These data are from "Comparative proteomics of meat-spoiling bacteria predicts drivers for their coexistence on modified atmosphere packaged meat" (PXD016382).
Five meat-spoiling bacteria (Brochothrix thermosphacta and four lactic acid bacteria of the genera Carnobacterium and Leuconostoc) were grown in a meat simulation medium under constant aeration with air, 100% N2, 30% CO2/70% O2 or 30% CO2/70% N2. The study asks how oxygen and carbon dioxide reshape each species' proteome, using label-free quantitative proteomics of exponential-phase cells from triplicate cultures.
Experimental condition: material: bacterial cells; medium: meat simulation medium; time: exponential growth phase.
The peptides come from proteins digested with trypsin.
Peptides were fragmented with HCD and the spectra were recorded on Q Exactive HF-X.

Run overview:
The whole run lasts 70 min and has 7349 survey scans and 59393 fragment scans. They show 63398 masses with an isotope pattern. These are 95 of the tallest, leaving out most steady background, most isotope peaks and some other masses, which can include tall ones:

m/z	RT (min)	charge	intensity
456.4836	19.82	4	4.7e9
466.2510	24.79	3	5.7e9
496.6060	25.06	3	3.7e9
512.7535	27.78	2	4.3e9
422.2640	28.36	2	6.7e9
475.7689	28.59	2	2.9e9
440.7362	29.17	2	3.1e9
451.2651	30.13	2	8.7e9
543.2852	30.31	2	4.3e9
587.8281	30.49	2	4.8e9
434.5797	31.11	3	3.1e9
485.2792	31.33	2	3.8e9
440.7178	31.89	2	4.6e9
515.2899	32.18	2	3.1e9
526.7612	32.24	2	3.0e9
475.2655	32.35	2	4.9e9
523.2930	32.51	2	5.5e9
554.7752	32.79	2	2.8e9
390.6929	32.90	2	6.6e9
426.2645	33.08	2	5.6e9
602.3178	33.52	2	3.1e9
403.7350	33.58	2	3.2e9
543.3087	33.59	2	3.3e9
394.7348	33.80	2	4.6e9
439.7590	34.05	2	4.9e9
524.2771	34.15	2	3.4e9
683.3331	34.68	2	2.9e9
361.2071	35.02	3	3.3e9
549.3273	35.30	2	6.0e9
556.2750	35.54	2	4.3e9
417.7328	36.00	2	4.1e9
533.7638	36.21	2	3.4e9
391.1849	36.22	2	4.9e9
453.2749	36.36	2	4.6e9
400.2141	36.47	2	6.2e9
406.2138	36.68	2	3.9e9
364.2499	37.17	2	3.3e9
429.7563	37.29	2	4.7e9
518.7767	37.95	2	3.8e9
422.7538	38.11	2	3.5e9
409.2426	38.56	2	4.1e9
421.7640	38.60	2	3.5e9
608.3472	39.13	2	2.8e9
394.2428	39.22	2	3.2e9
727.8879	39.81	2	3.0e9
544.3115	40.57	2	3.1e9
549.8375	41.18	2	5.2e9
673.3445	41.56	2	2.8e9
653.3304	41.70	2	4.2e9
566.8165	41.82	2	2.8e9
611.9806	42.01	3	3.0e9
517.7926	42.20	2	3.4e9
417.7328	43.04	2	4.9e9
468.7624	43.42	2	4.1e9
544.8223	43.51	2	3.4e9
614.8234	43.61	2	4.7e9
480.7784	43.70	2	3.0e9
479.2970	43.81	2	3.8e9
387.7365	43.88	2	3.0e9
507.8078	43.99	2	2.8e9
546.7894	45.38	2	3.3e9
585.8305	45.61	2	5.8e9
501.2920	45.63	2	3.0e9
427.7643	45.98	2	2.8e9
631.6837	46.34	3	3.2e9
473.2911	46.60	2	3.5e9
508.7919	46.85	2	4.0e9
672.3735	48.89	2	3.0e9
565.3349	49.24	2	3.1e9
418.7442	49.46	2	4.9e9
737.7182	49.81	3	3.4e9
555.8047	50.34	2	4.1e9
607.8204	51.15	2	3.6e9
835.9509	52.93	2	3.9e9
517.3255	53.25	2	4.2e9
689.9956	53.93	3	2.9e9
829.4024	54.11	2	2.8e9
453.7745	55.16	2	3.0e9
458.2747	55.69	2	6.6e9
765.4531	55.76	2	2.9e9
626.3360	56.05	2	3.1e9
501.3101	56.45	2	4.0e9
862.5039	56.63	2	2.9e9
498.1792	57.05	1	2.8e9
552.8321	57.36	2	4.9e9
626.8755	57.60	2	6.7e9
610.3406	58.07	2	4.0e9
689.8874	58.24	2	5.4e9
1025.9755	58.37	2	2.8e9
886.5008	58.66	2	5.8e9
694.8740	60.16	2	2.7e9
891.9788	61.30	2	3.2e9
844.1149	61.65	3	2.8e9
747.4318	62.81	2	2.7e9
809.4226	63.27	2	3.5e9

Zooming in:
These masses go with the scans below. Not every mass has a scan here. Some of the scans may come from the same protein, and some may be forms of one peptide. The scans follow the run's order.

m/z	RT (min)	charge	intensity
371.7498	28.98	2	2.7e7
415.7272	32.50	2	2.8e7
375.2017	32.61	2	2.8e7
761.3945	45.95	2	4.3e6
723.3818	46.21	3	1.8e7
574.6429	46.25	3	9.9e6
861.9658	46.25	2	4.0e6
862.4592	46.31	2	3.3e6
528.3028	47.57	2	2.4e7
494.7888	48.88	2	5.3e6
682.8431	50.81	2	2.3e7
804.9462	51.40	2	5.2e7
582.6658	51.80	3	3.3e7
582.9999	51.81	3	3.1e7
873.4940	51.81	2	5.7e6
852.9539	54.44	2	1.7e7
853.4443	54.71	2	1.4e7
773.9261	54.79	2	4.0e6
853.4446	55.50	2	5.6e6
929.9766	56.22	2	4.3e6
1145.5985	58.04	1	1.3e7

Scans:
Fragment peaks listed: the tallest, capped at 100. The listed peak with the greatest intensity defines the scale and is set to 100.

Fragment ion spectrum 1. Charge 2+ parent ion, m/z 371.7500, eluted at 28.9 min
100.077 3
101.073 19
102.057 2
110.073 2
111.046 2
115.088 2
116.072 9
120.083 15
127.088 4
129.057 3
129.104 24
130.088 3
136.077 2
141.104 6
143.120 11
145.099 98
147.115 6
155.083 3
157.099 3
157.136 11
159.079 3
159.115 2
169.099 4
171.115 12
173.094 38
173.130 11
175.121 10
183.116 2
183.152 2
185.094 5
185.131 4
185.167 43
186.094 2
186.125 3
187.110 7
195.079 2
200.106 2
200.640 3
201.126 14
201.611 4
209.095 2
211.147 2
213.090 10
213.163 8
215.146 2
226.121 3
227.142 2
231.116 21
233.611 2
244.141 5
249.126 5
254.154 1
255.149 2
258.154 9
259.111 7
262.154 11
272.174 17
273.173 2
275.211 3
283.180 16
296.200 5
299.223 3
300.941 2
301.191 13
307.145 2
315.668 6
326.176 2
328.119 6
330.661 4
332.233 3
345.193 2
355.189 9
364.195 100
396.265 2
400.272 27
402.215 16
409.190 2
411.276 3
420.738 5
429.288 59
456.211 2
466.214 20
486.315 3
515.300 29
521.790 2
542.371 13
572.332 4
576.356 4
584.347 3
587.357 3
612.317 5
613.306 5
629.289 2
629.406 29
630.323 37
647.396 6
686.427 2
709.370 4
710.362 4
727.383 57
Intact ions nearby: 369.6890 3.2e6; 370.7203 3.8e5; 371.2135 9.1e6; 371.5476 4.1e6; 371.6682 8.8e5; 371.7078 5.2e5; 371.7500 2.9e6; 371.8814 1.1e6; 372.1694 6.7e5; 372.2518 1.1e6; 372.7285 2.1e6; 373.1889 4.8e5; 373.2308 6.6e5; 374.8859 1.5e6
Top hit: ISIPGKK
Confidence in the match: 0.90
From: Nicotinate phosphoribosyltransferase (pncB, A0A9Q3SXI5)
Assignments: {"y1": 147.115, "y2": 275.211, "y3": 332.233, "y4": 429.288, "y4^2": 215.146, "y5": 542.371, "y6": 629.406, "b2": 201.126, "y1-18": 129.104, "y1-17": 130.088, "y4-18": 411.276, "b2-18": 183.116, "b3-18": 296.200, "a2": 173.130}

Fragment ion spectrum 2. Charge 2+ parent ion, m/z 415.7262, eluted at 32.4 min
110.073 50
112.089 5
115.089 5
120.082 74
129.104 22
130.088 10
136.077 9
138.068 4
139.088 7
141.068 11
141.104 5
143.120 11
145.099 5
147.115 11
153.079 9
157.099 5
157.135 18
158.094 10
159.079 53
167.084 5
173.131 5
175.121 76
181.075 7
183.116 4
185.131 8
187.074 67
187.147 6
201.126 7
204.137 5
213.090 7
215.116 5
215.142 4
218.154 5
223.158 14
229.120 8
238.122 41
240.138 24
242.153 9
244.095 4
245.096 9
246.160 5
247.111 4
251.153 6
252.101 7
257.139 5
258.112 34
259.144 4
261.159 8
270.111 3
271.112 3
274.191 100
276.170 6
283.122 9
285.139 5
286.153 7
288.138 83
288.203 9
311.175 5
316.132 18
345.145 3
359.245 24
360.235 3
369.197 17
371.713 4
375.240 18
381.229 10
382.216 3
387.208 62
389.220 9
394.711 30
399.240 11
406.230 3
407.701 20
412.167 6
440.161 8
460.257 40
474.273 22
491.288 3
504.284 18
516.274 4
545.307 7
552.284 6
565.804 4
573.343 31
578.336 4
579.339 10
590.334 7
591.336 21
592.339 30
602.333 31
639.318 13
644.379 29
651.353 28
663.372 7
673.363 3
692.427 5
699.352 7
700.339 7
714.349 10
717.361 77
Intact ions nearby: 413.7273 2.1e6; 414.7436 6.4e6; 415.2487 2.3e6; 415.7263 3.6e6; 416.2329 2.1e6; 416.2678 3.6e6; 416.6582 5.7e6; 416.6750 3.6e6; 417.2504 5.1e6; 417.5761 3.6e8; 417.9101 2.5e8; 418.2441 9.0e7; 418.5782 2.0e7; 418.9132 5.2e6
Top hit: DAAIADVR
Confidence in the match: 0.90
From: Nicotinate phosphoribosyltransferase (pncB, A0A9Q3SXI5)
Assignments: {"y1": 175.121, "y2": 274.191, "y3": 389.220, "y4": 460.257, "y5": 573.343, "y6": 644.379, "b2": 187.074, "b3": 258.112, "y1-17": 158.094, "a2": 159.079, "immonium R-17": 112.089}

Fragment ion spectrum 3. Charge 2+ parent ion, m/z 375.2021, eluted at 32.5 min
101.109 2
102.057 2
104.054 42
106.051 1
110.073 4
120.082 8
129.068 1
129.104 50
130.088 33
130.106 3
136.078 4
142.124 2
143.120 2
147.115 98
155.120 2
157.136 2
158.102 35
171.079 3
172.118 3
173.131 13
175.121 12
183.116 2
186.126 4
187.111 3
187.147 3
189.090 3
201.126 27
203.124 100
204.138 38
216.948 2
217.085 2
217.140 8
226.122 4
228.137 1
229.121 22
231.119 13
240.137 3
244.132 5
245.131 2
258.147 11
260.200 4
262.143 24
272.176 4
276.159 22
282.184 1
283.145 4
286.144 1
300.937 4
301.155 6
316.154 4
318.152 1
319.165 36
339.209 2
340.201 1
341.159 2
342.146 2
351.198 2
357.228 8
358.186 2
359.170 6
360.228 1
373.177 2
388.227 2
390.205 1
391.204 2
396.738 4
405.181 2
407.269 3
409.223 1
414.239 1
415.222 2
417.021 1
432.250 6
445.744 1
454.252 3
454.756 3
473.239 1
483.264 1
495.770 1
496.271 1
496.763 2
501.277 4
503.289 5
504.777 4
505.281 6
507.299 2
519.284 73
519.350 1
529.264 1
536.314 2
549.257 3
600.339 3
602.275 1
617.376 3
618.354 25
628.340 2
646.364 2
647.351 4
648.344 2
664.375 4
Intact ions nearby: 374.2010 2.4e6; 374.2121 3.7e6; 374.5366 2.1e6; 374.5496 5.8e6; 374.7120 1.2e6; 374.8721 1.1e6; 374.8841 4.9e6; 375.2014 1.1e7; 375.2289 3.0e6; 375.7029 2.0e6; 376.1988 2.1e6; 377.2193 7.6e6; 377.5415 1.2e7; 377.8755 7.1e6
Top hit: MVSIDGK
Confidence in the match: 0.99
From: Nicotinate phosphoribosyltransferase (pncB, A0A9Q3SXI5)
Assignments: {"y1": 147.115, "y2": 204.138, "y3": 319.165, "y4": 432.250, "y5": 519.284, "y6": 618.354, "b2": 231.119, "b3": 318.152, "y1-18": 129.104, "y1-17": 130.088, "y2-18": 186.126, "y2-17": 187.111, "y3-18": 301.155, "y4-18": 414.239, "y4-17": 415.222, "y5-18": 501.277, "y6-18": 600.339, "a2": 203.124, "internal-SI-28": 173.131, "internal-SI-18": 183.116, "internal-SI": 201.126, "internal-ID": 229.121, "internal-IDG": 286.144, "internal-SID": 316.154, "internal-SIDG": 373.177, "immonium K": 101.109, "immonium M": 104.054, "y1-18 isotope": 130.106}

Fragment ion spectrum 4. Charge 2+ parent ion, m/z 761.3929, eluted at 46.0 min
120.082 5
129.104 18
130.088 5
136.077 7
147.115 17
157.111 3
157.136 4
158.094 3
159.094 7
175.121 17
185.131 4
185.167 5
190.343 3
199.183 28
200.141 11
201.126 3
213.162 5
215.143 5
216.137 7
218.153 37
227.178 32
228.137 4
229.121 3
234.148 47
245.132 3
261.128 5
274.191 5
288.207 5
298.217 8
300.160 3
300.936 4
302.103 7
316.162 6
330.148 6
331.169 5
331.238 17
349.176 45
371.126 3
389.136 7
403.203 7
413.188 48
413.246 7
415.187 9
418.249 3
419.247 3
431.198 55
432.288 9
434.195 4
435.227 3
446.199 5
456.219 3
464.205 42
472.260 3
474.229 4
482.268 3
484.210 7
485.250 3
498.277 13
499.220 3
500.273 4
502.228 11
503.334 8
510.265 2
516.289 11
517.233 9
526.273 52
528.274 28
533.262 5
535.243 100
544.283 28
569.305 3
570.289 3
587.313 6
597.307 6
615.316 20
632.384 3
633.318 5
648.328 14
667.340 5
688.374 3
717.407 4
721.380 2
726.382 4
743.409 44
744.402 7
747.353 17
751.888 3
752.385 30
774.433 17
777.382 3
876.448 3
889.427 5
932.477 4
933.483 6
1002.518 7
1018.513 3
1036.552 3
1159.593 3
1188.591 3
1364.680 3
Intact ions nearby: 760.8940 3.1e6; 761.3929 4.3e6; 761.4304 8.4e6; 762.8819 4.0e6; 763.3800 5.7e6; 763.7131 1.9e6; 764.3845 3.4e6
Top hit: RAQEFDAALWGTR picked at isotope +1
Confidence in the match: 0.60
Close rivals: other (prob. 0.40)
From: Nicotinate phosphoribosyltransferase (pncB, A0A9Q3SXI5), if the peptide is right
Assignments: {"y1": 175.121, "y7": 774.433, "y9": 1036.552, "y12": 1364.680, "b4": 485.250, "b6": 747.353, "b8": 889.427, "b9": 1002.518, "b10": 1188.591, "y1-18": 157.111, "y1-17": 158.094, "y3-17": 316.162, "y9-18": 1018.513, "y9-17^2": 510.265, "p-18^2": 751.888, "p-17^2": 752.385, "immonium F": 120.082, "immonium W": 159.094}

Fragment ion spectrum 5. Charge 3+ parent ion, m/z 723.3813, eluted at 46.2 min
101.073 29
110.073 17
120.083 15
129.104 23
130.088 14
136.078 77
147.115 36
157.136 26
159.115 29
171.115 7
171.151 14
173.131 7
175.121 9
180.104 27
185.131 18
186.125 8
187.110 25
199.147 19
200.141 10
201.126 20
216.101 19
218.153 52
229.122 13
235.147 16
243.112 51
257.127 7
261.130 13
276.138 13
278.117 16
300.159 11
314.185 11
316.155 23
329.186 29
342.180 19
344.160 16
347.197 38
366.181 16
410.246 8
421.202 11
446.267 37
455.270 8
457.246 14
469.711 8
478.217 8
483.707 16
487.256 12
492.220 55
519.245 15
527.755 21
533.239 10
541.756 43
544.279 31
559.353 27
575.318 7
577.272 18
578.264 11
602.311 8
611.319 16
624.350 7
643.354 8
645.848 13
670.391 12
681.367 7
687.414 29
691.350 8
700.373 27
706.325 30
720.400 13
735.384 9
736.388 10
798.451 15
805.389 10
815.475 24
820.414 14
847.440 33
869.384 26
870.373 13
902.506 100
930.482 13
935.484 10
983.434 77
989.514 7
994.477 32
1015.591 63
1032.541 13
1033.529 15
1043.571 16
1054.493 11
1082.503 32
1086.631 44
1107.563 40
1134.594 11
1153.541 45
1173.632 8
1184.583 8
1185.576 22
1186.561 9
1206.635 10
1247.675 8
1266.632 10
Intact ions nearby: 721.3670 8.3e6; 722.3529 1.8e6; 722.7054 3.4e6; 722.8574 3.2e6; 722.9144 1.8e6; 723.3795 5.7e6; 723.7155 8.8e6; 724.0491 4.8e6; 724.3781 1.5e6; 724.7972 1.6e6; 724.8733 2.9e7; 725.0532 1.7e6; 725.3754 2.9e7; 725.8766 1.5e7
Top hit: LDHPDQYNVVLSQQLAEAK
Confidence in the match: 0.99
From: Nicotinate phosphoribosyltransferase (pncB, A0A9Q3SXI5)
Assignments: {"y1": 147.115, "y2": 218.153, "y3": 347.197, "y10": 1086.631, "b2": 229.122, "b3": 366.181, "b5": 578.264, "b6": 706.325, "b7": 869.384, "b8": 983.434, "b8^2": 492.220, "b9": 1082.503, "b9^2": 541.756, "b12^2": 691.350, "y1-18": 129.104, "y1-17": 130.088, "y2-18": 200.141, "y3-18": 329.186, "b8-17^2": 483.707, "b9-17^2": 533.239, "a2": 201.126, "internal-SQQ": 344.160, "internal-LSQQ": 457.246, "immonium Q": 101.073, "immonium H": 110.073, "immonium Y": 136.078}

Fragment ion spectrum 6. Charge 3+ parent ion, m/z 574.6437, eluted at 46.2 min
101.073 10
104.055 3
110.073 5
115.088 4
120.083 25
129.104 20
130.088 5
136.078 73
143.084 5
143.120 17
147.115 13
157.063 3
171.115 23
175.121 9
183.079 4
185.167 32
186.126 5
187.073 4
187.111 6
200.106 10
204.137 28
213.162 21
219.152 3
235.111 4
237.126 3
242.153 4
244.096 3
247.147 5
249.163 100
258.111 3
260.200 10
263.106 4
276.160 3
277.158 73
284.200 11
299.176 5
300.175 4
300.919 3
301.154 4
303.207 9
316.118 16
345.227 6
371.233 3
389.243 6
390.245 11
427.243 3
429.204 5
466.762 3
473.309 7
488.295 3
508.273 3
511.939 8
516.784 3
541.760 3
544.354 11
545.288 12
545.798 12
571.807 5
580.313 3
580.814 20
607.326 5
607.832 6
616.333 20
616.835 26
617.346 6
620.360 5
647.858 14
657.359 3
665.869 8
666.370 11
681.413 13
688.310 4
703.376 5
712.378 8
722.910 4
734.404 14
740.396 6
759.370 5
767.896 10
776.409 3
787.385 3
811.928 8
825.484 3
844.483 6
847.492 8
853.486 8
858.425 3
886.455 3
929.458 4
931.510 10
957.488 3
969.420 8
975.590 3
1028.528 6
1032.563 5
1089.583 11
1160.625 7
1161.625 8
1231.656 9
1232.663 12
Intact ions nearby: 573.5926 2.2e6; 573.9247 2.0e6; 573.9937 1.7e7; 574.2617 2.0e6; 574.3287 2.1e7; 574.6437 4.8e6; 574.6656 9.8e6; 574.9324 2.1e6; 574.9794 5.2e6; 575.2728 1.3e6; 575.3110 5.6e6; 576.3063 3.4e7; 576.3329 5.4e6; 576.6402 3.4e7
Top hit: VAQEFGDKINFQGIR
Confidence in the match: 0.99
From: Nicotinate phosphoribosyltransferase (pncB, A0A9Q3SXI5)
Assignments: {"y1": 175.121, "y3": 345.227, "y5": 620.360, "y6": 734.404, "y7": 847.492, "y8": 975.590, "y8^2": 488.295, "y11^2": 647.858, "y12^2": 712.378, "y13^2": 776.409, "y14^2": 811.928, "b2": 171.115, "b3": 299.176, "y12-18^2": 703.376, "y13-17^2": 767.896, "a2": 143.120, "immonium Q": 101.073, "immonium F": 120.083}
Further peaks fit a co-eluting peptide: LYIVAAGTSYHAGLVGK (3+), giving y1 147.115, y2 204.137, b2 277.158, y3 303.207, b3 390.245, y6 544.354, y7 681.413, y8 844.483, y9 931.510, y10 1032.563, y11 1089.583, y12 1160.625, y13 1231.656

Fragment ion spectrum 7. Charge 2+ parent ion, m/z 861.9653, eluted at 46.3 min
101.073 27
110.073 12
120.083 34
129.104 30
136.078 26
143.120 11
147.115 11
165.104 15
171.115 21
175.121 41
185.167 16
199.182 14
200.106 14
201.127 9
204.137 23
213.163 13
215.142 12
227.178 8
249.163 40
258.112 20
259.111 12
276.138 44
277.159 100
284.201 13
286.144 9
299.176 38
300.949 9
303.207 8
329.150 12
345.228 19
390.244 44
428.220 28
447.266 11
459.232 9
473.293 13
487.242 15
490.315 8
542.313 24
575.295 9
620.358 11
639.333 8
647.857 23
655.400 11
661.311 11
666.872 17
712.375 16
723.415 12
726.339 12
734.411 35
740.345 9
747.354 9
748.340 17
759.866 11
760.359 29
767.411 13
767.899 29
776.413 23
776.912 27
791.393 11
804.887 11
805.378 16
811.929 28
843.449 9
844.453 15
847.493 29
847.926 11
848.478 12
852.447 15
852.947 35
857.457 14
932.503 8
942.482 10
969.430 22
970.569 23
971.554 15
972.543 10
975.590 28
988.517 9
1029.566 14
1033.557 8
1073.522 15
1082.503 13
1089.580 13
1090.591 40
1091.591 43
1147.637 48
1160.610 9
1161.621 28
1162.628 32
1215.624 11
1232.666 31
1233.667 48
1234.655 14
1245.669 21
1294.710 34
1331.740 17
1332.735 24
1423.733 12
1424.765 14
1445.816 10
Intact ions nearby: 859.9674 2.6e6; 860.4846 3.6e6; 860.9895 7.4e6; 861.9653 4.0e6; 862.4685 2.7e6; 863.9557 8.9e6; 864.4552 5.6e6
Top hit: VAQEFGDKINFQGIR picked at isotope +1
Confidence in the match: 0.99
From: Nicotinate phosphoribosyltransferase (pncB, A0A9Q3SXI5)
Assignments: {"y1": 175.121, "y3": 345.228, "y4": 473.293, "y5": 620.358, "y6": 734.411, "y7": 847.493, "y8": 975.590, "y10": 1147.637, "y11": 1294.710, "y11^2": 647.857, "y12": 1423.733, "y12^2": 712.375, "y13^2": 776.413, "y14^2": 811.929, "b2": 171.115, "b3": 299.176, "b4": 428.220, "b5": 575.295, "b9": 988.517, "y13-18^2": 767.411, "y13-17^2": 767.899, "a2": 143.120, "p-18^2": 852.447, "p-17^2": 852.947, "internal-AQE": 329.150, "immonium Q": 101.073, "immonium F": 120.083, "y13^2 isotope": 776.912}

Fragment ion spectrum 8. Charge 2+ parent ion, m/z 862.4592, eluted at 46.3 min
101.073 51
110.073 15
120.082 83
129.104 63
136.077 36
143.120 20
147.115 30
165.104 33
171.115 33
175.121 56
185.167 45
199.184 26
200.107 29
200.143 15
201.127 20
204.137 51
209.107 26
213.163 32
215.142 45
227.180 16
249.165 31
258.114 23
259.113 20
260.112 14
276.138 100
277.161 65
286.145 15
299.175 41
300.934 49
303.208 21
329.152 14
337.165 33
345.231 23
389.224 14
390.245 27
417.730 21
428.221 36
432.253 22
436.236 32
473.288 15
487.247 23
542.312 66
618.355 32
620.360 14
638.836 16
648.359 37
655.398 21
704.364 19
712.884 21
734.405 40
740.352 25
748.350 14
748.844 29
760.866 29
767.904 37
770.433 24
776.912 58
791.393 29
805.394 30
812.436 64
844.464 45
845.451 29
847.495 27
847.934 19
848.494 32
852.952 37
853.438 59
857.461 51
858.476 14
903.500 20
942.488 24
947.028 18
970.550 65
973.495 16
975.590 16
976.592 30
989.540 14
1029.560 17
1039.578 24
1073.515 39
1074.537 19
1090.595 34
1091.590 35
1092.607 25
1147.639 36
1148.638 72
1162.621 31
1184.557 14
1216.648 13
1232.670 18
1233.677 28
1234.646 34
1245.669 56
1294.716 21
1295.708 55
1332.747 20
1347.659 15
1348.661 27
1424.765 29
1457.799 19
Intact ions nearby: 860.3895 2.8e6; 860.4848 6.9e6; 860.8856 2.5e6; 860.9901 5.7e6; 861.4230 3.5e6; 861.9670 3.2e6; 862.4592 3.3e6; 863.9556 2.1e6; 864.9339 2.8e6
Top hit: VAQEFGDKINFQGIR picked at isotope +2
Confidence in the match: 0.75
Close rivals: VAQEFGDKIN[+0.9840]FQGIR picked at isotope +1 (prob. 0.10); other (prob. 0.15)
From: Nicotinate phosphoribosyltransferase (pncB, A0A9Q3SXI5)
Assignments under the best match: {"y1": 175.121, "y3": 345.231, "y4": 473.288, "y5": 620.360, "y6": 734.405, "y7": 847.495, "y8": 975.590, "y10": 1147.639, "y11": 1294.716, "b2": 171.115, "b3": 299.175, "b4": 428.221, "y13-17^2": 767.904, "a2": 143.120, "p-17^2": 852.952, "immonium Q": 101.073, "immonium F": 120.082, "y7 isotope": 848.494, "y8 isotope": 976.592, "y10 isotope": 1148.638, "y11 isotope": 1295.708}

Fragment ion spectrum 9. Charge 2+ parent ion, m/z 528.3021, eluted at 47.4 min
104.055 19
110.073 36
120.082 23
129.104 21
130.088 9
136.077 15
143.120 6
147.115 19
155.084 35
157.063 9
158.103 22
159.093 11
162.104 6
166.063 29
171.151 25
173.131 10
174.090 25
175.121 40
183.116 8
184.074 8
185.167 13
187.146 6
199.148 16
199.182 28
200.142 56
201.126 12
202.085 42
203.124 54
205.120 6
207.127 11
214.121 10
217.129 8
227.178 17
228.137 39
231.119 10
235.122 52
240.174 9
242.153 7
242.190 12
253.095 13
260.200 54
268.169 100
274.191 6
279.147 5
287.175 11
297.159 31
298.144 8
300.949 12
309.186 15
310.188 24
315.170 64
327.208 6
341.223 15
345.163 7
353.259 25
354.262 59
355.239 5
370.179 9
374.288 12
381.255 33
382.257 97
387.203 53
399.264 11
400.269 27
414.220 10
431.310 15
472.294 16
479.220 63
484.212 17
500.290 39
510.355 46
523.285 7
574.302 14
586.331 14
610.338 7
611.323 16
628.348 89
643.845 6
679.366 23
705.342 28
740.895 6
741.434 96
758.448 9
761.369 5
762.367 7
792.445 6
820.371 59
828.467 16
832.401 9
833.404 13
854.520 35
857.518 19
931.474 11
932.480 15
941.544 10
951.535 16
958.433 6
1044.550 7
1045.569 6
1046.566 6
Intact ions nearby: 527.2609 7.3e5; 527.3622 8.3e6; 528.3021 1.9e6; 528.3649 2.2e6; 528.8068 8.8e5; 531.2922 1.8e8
Top hit: NSLLQLPDR
Confidence in the match: 0.99
From: Nicotinate phosphoribosyltransferase (pncB, A0A9Q3SXI5)
Assignments: {"y1": 175.121, "y3": 387.203, "y4": 500.290, "y5": 628.348, "y6": 741.434, "y7": 854.520, "y8": 941.544, "b2": 202.085, "b3": 315.170, "y3-17": 370.179, "y5-18": 610.338, "y5-17": 611.323, "b2-18": 184.074, "b3-18": 297.159, "b3-17": 298.144, "a2": 174.090, "a3": 287.175, "internal-LLQ": 355.239}

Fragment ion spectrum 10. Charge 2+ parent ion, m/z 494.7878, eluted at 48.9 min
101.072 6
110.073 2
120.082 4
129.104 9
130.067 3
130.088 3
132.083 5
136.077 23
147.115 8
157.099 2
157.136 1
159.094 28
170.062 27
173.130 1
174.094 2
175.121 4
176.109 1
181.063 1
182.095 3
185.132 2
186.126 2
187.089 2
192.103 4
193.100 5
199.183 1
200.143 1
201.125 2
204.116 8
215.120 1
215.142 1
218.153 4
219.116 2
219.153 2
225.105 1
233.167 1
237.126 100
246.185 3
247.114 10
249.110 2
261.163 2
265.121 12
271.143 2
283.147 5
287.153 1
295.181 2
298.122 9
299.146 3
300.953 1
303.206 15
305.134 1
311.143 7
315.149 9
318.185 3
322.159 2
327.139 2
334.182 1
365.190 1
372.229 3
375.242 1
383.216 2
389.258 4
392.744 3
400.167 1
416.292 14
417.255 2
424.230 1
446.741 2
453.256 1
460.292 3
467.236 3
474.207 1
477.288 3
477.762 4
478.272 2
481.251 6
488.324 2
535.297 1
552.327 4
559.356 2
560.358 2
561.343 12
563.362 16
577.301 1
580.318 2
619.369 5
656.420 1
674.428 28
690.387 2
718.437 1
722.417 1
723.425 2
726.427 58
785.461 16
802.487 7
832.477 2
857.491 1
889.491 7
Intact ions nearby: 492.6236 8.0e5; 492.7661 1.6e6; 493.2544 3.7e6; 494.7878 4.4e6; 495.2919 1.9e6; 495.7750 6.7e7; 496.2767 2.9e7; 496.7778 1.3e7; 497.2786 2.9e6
Top hit: WQLTATLR
Confidence in the match: 0.99
From: Nicotinate phosphoribosyltransferase (pncB, A0A9Q3SXI5)
Assignments: {"y1": 175.121, "y3": 389.258, "y4": 460.292, "y5": 561.343, "y6": 674.428, "y7": 802.487, "b2": 315.149, "y3-17": 372.229, "y6-18": 656.420, "y7-17": 785.461, "y7-18^2": 392.744, "b2-17": 298.122, "a2": 287.153, "immonium Q": 101.072, "immonium W": 159.094}
Further peaks fit a co-eluting peptide: TYYFIGVK (2+), giving y1 147.115, y2 246.185, b2 265.121, y3 303.206, y4 416.292, y5 563.362, y6 726.427, y7 889.491

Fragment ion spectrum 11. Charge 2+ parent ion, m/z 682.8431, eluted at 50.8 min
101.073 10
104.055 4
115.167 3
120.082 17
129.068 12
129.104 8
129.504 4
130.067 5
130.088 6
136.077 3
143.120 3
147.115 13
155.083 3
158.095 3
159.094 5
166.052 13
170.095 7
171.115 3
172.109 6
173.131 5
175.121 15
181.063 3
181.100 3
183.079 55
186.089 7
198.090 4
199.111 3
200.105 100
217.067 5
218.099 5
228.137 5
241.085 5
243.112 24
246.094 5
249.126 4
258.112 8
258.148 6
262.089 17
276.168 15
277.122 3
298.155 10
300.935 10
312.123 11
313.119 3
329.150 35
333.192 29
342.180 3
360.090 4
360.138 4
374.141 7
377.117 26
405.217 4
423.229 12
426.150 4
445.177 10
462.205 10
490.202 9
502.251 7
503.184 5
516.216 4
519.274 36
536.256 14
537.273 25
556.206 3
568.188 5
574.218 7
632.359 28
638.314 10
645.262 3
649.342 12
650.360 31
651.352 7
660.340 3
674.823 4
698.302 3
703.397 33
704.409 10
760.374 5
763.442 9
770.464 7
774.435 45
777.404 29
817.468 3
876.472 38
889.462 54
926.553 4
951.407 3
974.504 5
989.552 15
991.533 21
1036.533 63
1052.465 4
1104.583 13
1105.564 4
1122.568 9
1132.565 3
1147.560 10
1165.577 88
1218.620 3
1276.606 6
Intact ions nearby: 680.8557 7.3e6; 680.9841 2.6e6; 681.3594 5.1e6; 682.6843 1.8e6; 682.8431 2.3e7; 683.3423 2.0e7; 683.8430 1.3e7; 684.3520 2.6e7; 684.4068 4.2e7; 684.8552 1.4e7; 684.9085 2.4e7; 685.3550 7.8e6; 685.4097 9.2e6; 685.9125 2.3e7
Top hit: AQEFDAALWGTR
Confidence in the match: 0.99
From: Nicotinate phosphoribosyltransferase (pncB, A0A9Q3SXI5)
Assignments: {"y1": 175.121, "y2": 276.168, "y3": 333.192, "y4": 519.274, "y5": 632.359, "y6": 703.397, "y7": 774.435, "y8": 889.462, "y9": 1036.533, "y10": 1165.577, "b2": 200.105, "b3": 329.150, "y1-17": 158.095, "y4-17": 502.251, "y10-18": 1147.560, "y11-17": 1276.606, "y11-18^2": 638.314, "b2-17": 183.079, "b3-17": 312.123, "b5-17": 574.218, "b6-17": 645.262, "a2": 172.109, "internal-EF-28": 249.126, "internal-QE": 258.112, "internal-EF": 277.122, "immonium Q": 101.073, "immonium F": 120.082, "immonium W": 159.094}

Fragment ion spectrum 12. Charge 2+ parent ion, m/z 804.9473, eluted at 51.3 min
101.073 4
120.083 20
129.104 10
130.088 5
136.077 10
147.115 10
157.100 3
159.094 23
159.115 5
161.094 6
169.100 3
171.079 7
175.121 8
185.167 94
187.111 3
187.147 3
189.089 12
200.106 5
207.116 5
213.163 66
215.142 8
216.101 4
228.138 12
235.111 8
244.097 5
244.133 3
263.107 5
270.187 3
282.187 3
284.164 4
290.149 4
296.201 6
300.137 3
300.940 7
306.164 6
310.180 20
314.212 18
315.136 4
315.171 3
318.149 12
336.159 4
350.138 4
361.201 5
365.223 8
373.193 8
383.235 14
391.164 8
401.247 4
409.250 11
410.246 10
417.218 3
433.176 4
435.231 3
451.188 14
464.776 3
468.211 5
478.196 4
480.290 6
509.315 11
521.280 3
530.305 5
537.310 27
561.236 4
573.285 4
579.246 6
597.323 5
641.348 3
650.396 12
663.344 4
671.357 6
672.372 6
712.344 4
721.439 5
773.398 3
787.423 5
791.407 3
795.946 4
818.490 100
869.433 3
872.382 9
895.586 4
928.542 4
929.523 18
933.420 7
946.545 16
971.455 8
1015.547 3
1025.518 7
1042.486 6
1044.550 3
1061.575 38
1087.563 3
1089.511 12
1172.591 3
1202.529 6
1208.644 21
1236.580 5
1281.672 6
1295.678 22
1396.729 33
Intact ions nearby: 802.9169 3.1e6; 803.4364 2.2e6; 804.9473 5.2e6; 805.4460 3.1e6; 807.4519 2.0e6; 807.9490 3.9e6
Top hit: VITSFDQPALGAVYK
Confidence in the match: 0.99
From: Nicotinate phosphoribosyltransferase (pncB, A0A9Q3SXI5)
Assignments: {"y1": 147.115, "y2": 310.180, "y3": 409.250, "y4": 480.290, "y5": 537.310, "y6": 650.396, "y7": 721.439, "y8": 818.490, "y9": 946.545, "y10": 1061.575, "y11": 1208.644, "y12": 1295.678, "y13": 1396.729, "b2": 213.163, "b3": 314.212, "b4": 401.247, "b6": 663.344, "b7": 791.407, "y1-18": 129.104, "y1-17": 130.088, "y9-17": 929.523, "y10-17": 1044.550, "b3-18": 296.201, "b4-18": 383.235, "b5-18": 530.305, "b7-18": 773.398, "a2": 185.167, "p-18^2": 795.946, "internal-TS-28": 161.094, "internal-PA": 169.100, "internal-TS-18": 171.079, "internal-IT-28": 187.147, "internal-TS": 189.089, "internal-SF-28": 207.116, "internal-IT": 215.142, "internal-DQ-28": 216.101, "internal-GAV": 228.138, "internal-SF": 235.111, "internal-DQ": 244.097, "internal-FD": 263.107, "internal-PAL": 282.187, "internal-TSF-18": 318.149, "internal-TSF": 336.159, "internal-SFD": 350.138, "internal-FDQ": 391.164, "internal-QPAL": 410.246, "internal-TSFD": 451.188, "internal-SFDQ": 478.196, "internal-PALGAV": 509.315, "immonium Q": 101.073, "immonium F": 120.083, "immonium Y": 136.077}
Further peaks fit a co-eluting peptide: SVWFGVDM[+15.9949]GPQVDR (2+), giving y1 175.121, b2 187.111, y2 290.149, b3 373.193, y6 671.357, y8 933.420, y10 1089.511, y11 1236.580

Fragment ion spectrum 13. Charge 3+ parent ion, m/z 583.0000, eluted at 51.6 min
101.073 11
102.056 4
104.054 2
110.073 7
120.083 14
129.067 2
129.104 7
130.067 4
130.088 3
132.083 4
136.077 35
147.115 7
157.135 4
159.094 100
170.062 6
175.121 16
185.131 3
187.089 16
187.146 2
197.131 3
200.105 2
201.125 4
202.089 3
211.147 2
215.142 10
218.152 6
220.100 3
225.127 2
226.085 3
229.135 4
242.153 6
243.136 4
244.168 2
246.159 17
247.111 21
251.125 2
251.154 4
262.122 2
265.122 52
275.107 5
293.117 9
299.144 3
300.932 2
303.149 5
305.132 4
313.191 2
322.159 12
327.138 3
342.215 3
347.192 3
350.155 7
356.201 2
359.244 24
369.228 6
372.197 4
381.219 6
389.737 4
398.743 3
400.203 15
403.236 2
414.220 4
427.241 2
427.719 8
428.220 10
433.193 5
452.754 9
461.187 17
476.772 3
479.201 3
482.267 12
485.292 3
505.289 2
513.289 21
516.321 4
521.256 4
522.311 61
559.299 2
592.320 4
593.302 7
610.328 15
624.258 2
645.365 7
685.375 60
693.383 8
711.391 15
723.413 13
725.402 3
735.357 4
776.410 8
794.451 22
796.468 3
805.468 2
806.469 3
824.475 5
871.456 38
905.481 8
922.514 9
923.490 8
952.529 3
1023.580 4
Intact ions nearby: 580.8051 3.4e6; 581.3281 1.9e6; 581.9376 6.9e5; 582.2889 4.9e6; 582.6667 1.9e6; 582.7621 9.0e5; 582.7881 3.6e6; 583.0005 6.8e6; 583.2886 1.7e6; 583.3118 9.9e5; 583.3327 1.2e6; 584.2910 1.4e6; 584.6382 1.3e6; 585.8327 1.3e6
Top hit: VYHLPTIQAIQTYAK picked at isotope +1
Confidence in the match: 0.99
From: Nicotinate phosphoribosyltransferase (pncB, A0A9Q3SXI5)
Assignments: {"y1": 147.115, "y2": 218.152, "y3": 381.219, "y4": 482.267, "y5": 610.328, "y6": 723.413, "y7": 794.451, "y8": 922.514, "b3": 400.203, "b4": 513.289, "b6": 711.391, "b6^2": 356.201, "b7": 824.475, "b8": 952.529, "b8^2": 476.772, "b9": 1023.580, "y1-18": 129.104, "y1-17": 130.088, "y2-17": 201.125, "y5-18": 592.320, "y5-17": 593.302, "y8-17": 905.481, "y8-18^2": 452.754, "b6-18": 693.383, "b6-18^2": 347.192, "b7-18": 806.469, "a4": 485.292, "internal-IQA": 313.191, "internal-YHL": 414.220, "immonium Q": 101.073, "immonium H": 110.073, "immonium Y": 136.077}

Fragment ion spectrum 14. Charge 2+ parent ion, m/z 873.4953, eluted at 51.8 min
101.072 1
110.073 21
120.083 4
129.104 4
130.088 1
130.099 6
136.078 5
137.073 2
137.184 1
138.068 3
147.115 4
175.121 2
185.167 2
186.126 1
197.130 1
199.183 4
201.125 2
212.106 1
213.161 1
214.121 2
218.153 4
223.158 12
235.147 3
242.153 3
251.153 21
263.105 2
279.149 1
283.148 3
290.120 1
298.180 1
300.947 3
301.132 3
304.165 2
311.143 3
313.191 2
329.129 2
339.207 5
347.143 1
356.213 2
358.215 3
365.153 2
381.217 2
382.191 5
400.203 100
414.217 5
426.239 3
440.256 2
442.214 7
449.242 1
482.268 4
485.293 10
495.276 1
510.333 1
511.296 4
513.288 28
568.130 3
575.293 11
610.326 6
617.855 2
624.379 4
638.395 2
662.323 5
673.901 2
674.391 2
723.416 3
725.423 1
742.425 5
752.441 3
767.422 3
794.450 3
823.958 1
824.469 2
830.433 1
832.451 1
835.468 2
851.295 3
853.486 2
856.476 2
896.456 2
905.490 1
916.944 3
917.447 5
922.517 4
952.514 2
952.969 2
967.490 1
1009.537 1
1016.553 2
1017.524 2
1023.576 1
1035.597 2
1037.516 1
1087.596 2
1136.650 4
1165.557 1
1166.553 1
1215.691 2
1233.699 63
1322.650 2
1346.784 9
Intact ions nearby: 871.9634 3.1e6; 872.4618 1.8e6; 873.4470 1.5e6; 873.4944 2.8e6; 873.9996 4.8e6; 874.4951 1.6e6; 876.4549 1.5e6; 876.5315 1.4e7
Top hit: VYHLPTIQAIQTYAK
Confidence in the match: 0.99
From: Nicotinate phosphoribosyltransferase (pncB, A0A9Q3SXI5)
Assignments: {"y1": 147.115, "y2": 218.153, "y3": 381.217, "y4": 482.268, "y5": 610.326, "y6": 723.416, "y7": 794.450, "y8": 922.517, "y9": 1035.597, "y11": 1233.699, "y12": 1346.784, "y12^2": 673.901, "y13^2": 742.425, "y14^2": 823.958, "b3": 400.203, "b4": 513.288, "b7": 824.469, "b9": 1023.576, "b10": 1136.650, "y1-18": 129.104, "y1-17": 130.088, "y2-17": 201.125, "y8-17": 905.490, "y11-18": 1215.691, "b3-18": 382.191, "b4-18": 495.276, "a2": 235.147, "a4": 485.293, "internal-HL-28": 223.158, "internal-IQ": 242.153, "internal-HL": 251.153, "internal-YH": 301.132, "internal-IQA": 313.191, "internal-YHL": 414.217, "internal-PTIQ": 440.256, "internal-PTIQA": 511.296, "internal-PTIQAI": 624.379, "immonium Q": 101.072, "immonium H": 110.073, "immonium Y": 136.078}

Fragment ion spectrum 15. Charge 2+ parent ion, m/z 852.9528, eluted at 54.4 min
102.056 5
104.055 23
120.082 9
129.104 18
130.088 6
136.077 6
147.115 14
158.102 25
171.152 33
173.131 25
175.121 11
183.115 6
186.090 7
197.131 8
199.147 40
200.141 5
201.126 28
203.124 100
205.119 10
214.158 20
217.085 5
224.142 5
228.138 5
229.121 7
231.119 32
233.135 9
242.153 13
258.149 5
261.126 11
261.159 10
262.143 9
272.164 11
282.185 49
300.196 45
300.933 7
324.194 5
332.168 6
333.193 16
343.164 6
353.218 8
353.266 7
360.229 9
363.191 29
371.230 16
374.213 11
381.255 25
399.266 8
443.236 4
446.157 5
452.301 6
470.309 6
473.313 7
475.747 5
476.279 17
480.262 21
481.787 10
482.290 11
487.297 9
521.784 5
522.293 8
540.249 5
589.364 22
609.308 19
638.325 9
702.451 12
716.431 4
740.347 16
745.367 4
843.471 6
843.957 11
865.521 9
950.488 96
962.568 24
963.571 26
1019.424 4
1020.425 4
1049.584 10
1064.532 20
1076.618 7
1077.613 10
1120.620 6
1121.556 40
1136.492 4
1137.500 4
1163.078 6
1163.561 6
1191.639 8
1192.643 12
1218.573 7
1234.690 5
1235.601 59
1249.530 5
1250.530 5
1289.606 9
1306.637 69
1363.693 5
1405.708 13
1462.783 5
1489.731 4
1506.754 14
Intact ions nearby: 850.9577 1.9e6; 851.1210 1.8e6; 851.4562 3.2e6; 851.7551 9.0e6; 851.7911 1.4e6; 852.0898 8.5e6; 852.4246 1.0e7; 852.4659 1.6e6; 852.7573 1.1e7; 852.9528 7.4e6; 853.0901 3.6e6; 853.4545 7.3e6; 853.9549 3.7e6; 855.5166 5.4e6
Top hit: VVTVANGNPLMEFGTR
Confidence in the match: 0.99
From: Nicotinate phosphoribosyltransferase (pncB, A0A9Q3SXI5)
Assignments: {"y1": 175.121, "y3": 333.193, "y4": 480.262, "y5": 609.308, "y6": 740.347, "y8": 950.488, "y8^2": 475.747, "y9": 1064.532, "y10": 1121.556, "y11": 1235.601, "y12": 1306.637, "y13": 1405.708, "y14": 1506.754, "b2": 199.147, "b3": 300.196, "b4": 399.266, "y11-17": 1218.573, "y12-17": 1289.606, "y14-17": 1489.731, "y14-17^2": 745.367, "b3-18": 282.185, "b4-18": 381.255, "a2": 171.152, "internal-VT-28": 173.131, "internal-VT-18": 183.115, "internal-AN": 186.090, "internal-VT": 201.126, "internal-TVA": 272.164, "immonium E": 102.056, "immonium M": 104.055, "immonium F": 120.082}

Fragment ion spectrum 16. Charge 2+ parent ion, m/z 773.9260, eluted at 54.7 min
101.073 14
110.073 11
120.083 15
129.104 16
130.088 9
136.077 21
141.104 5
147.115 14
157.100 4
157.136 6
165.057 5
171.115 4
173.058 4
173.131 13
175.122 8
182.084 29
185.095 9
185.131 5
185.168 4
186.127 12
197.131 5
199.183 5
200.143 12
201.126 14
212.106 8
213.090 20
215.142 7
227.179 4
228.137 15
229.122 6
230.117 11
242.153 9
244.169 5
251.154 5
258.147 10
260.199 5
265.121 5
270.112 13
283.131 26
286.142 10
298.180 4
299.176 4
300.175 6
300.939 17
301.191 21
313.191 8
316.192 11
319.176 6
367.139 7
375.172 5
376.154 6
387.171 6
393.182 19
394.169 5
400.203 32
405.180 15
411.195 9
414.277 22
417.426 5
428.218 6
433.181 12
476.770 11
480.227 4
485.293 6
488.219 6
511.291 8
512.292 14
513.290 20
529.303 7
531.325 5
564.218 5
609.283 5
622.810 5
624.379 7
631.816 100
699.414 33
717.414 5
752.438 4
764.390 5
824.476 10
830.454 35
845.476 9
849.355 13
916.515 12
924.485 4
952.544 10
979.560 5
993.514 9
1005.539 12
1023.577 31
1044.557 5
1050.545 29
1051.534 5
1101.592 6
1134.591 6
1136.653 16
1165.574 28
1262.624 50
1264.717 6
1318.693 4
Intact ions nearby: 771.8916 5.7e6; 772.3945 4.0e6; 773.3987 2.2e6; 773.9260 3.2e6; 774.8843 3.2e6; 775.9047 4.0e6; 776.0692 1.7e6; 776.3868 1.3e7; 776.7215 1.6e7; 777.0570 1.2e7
Against scan 14, the neutral mass is about 199.14 Da lighter. Recurring here: that scan's b3, b4, b7, b9 and b10. Shifted by that mass: scan 14's y3 to 182.084 (y1 here), y4 to 283.131 (y2 here), y5 to 411.195 (y3 here).
Top hit: VYHLPTIQAIQTY
Confidence in the match: 0.99
From: Nicotinate phosphoribosyltransferase (pncB, A0A9Q3SXI5)
Assignments: {"y1": 182.084, "y2": 283.131, "y3": 411.195, "b3": 400.203, "b4": 513.290, "b7": 824.476, "b8": 952.544, "b8^2": 476.770, "b9": 1023.577, "b9^2": 512.292, "b10": 1136.653, "b11": 1264.717, "y2-18": 265.121, "y3-18": 393.182, "y3-17": 394.169, "a4": 485.293, "internal-IQA": 313.191, "internal-PTIQA": 511.291, "internal-PTIQAI": 624.379, "immonium Q": 101.073, "immonium H": 110.073, "immonium Y": 136.077}

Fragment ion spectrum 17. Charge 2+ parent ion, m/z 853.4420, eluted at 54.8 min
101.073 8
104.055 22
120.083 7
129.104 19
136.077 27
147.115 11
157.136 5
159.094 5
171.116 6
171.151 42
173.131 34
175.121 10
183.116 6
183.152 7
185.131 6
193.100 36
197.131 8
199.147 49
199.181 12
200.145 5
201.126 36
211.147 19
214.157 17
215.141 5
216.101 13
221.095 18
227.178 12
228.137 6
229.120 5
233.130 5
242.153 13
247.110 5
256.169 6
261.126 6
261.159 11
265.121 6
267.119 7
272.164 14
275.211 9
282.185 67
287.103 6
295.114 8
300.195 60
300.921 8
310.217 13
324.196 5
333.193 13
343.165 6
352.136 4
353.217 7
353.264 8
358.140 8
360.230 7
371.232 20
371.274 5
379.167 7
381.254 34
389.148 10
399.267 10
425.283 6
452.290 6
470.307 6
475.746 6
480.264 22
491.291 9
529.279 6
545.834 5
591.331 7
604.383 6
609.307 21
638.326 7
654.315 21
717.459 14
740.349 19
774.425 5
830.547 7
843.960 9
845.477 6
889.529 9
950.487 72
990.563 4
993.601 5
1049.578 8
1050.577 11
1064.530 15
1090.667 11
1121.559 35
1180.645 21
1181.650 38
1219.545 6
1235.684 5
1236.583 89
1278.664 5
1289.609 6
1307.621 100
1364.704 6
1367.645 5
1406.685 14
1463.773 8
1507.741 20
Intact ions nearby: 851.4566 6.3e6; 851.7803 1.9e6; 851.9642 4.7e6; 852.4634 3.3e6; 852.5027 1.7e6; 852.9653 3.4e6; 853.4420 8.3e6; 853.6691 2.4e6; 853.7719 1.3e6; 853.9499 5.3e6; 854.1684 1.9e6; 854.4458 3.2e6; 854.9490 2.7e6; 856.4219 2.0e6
Top hit: VVTVANGDPLMEFGTR
Confidence in the match: 0.99
From: Nicotinate phosphoribosyltransferase (pncB, A0A9Q3SXI5) (or a close relative)
Assignments: {"y1": 175.121, "y3": 333.193, "y4": 480.264, "y5": 609.307, "y6": 740.349, "y8": 950.487, "y8^2": 475.746, "y11": 1236.583, "y12": 1307.621, "y12^2": 654.315, "y13": 1406.685, "y14": 1507.741, "b2": 199.147, "b3": 300.195, "b4": 399.267, "b5": 470.307, "y12-18": 1289.609, "b3-18": 282.185, "b4-18": 381.254, "b5-18": 452.290, "a2": 171.151, "internal-VA": 171.116, "internal-VT-28": 173.131, "internal-VT-18": 183.116, "internal-PL-28": 183.152, "internal-VT": 201.126, "internal-PL": 211.147, "internal-TVA": 272.164, "internal-NGD": 287.103, "internal-ANGD": 358.140, "internal-VTVA": 371.232, "immonium M": 104.055, "immonium F": 120.083}
Further peaks fit a co-eluting peptide: GYMSQYMVTDNDKMEANLDNPYILITDKK (4+), giving y1 147.115, b2 221.095, y2 275.211, b3 352.136, y4 491.291, y6 717.459, y7 830.547, y9 1090.667

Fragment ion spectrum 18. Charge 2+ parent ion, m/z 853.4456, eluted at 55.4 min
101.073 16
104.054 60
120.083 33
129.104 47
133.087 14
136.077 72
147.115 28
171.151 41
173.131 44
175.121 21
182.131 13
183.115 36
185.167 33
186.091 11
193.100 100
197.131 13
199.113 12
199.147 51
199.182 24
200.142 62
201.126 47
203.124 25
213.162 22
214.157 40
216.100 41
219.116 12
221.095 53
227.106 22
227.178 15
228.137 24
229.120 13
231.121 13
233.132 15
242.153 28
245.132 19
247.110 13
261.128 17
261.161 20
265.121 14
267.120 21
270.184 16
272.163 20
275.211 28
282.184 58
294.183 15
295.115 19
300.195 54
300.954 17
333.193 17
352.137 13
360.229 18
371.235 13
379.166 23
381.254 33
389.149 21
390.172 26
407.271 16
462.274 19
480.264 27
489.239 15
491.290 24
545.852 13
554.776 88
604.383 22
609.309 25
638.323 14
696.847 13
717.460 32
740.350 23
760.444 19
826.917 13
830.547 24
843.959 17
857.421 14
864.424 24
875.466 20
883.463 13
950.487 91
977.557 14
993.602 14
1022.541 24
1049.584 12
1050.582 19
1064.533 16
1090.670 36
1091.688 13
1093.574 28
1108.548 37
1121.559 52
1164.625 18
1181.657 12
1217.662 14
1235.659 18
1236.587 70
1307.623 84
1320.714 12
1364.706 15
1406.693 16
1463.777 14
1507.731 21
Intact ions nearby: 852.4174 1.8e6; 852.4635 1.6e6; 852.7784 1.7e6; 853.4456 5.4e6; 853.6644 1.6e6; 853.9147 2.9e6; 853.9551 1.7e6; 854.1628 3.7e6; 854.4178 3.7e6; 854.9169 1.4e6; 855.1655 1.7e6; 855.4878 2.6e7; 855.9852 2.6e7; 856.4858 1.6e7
Same precursor as scan 17. The peaks in common include that scan's y4, y5, y6, y8, y11, y12, y13 and y14.
Top hit: VVTVANGDPLMEFGTR
Confidence in the match: 0.99
From: Nicotinate phosphoribosyltransferase (pncB, A0A9Q3SXI5) (or a close relative)
Assignments: {"y1": 175.121, "y3": 333.193, "y4": 480.264, "y5": 609.309, "y6": 740.350, "y8": 950.487, "y11": 1236.587, "y12": 1307.623, "y13": 1406.693, "y14": 1507.731, "b2": 199.147, "b3": 300.195, "b3-18": 282.184, "b4-18": 381.254, "a2": 171.151, "internal-TVA": 272.163, "internal-VTVA": 371.235, "immonium M": 104.054, "immonium F": 120.083}

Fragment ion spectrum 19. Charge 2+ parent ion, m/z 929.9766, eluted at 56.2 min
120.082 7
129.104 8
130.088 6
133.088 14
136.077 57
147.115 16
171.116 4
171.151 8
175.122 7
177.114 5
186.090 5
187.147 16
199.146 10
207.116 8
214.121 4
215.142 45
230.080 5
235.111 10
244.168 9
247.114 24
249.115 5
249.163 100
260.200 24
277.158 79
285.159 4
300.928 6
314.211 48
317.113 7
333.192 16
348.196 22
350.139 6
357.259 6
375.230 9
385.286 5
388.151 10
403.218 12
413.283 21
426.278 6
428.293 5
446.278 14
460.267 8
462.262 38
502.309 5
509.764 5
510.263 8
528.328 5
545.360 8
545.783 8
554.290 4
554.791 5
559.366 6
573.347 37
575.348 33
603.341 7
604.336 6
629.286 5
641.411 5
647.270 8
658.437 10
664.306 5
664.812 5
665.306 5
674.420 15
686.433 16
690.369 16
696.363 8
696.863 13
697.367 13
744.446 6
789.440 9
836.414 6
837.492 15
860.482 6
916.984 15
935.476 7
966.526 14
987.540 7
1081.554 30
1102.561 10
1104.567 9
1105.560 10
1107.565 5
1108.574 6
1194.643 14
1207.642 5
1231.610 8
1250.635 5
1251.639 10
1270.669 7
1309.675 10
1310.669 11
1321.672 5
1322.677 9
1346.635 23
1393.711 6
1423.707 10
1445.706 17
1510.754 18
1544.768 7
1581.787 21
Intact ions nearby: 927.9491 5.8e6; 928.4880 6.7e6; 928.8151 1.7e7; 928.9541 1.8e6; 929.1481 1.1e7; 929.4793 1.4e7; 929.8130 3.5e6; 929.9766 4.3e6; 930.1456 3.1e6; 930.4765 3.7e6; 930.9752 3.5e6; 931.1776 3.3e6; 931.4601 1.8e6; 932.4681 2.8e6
Top hit: IYASNDLDEYVISDLK picked at isotope +1
Confidence in the match: 0.99
From: Nicotinate phosphoribosyltransferase (pncB, A0A9Q3SXI5)
Assignments: {"y1": 147.115, "y2": 260.200, "y3": 375.230, "y4": 462.262, "y5": 575.348, "y6": 674.420, "y7": 837.492, "y8": 966.526, "y9": 1081.554, "y10": 1194.643, "y11": 1309.675, "y12": 1423.707, "y13": 1510.754, "y14": 1581.787, "b2": 277.158, "b3": 348.196, "b6": 664.306, "y1-18": 129.104, "y1-17": 130.088, "b6-17": 647.270, "a2": 249.163, "internal-SND": 317.113, "internal-ASND": 388.151, "immonium Y": 136.077, "b6 isotope": 665.306, "y11 isotope": 1310.669}

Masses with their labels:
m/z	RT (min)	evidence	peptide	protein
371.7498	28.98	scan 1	ISIPGKK	pncB
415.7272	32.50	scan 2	DAAIADVR	pncB
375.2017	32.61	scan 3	MVSIDGK	pncB
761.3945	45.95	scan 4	RAQEFDAALWGTR picked at isotope +1 (uncertain)	pncB, if the peptide is right
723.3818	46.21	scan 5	LDHPDQYNVVLSQQLAEAK	pncB
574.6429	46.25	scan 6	VAQEFGDKINFQGIR	pncB
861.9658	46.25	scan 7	VAQEFGDKINFQGIR picked at isotope +1	pncB
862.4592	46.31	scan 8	VAQEFGDKINFQGIR picked at isotope +2 (uncertain)	pncB
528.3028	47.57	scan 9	NSLLQLPDR	pncB
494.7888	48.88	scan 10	WQLTATLR	pncB
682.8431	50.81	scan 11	AQEFDAALWGTR	pncB
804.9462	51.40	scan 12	VITSFDQPALGAVYK	pncB
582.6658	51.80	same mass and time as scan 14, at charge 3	VYHLPTIQAIQTYAK	pncB
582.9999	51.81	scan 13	VYHLPTIQAIQTYAK picked at isotope +1	pncB
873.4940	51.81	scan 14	VYHLPTIQAIQTYAK	pncB
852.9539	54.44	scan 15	VVTVANGNPLMEFGTR	pncB
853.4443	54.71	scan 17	VVTVANGDPLMEFGTR	pncB (or a close relative)
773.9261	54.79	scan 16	VYHLPTIQAIQTY	pncB
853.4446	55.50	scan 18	VVTVANGDPLMEFGTR	pncB (or a close relative)
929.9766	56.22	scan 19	IYASNDLDEYVISDLK picked at isotope +1	pncB
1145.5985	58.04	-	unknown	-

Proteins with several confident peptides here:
- Scans 1, 2, 3, 5, 6, 7, 8, 9, 10, 11, 12, 13, 14, 15, 16, 17, 18 and 19: 14 peptides of Nicotinate phosphoribosyltransferase (pncB, A0A9Q3SXI5). These scans cover residues 91-98, 146-161, 163-174, 246-260, 287-302, 317-338, 350-356, 390-413 and 417-443 of its 449 residues. 1 of the peptides could also come from a close relative. Scan 4 may belong here too.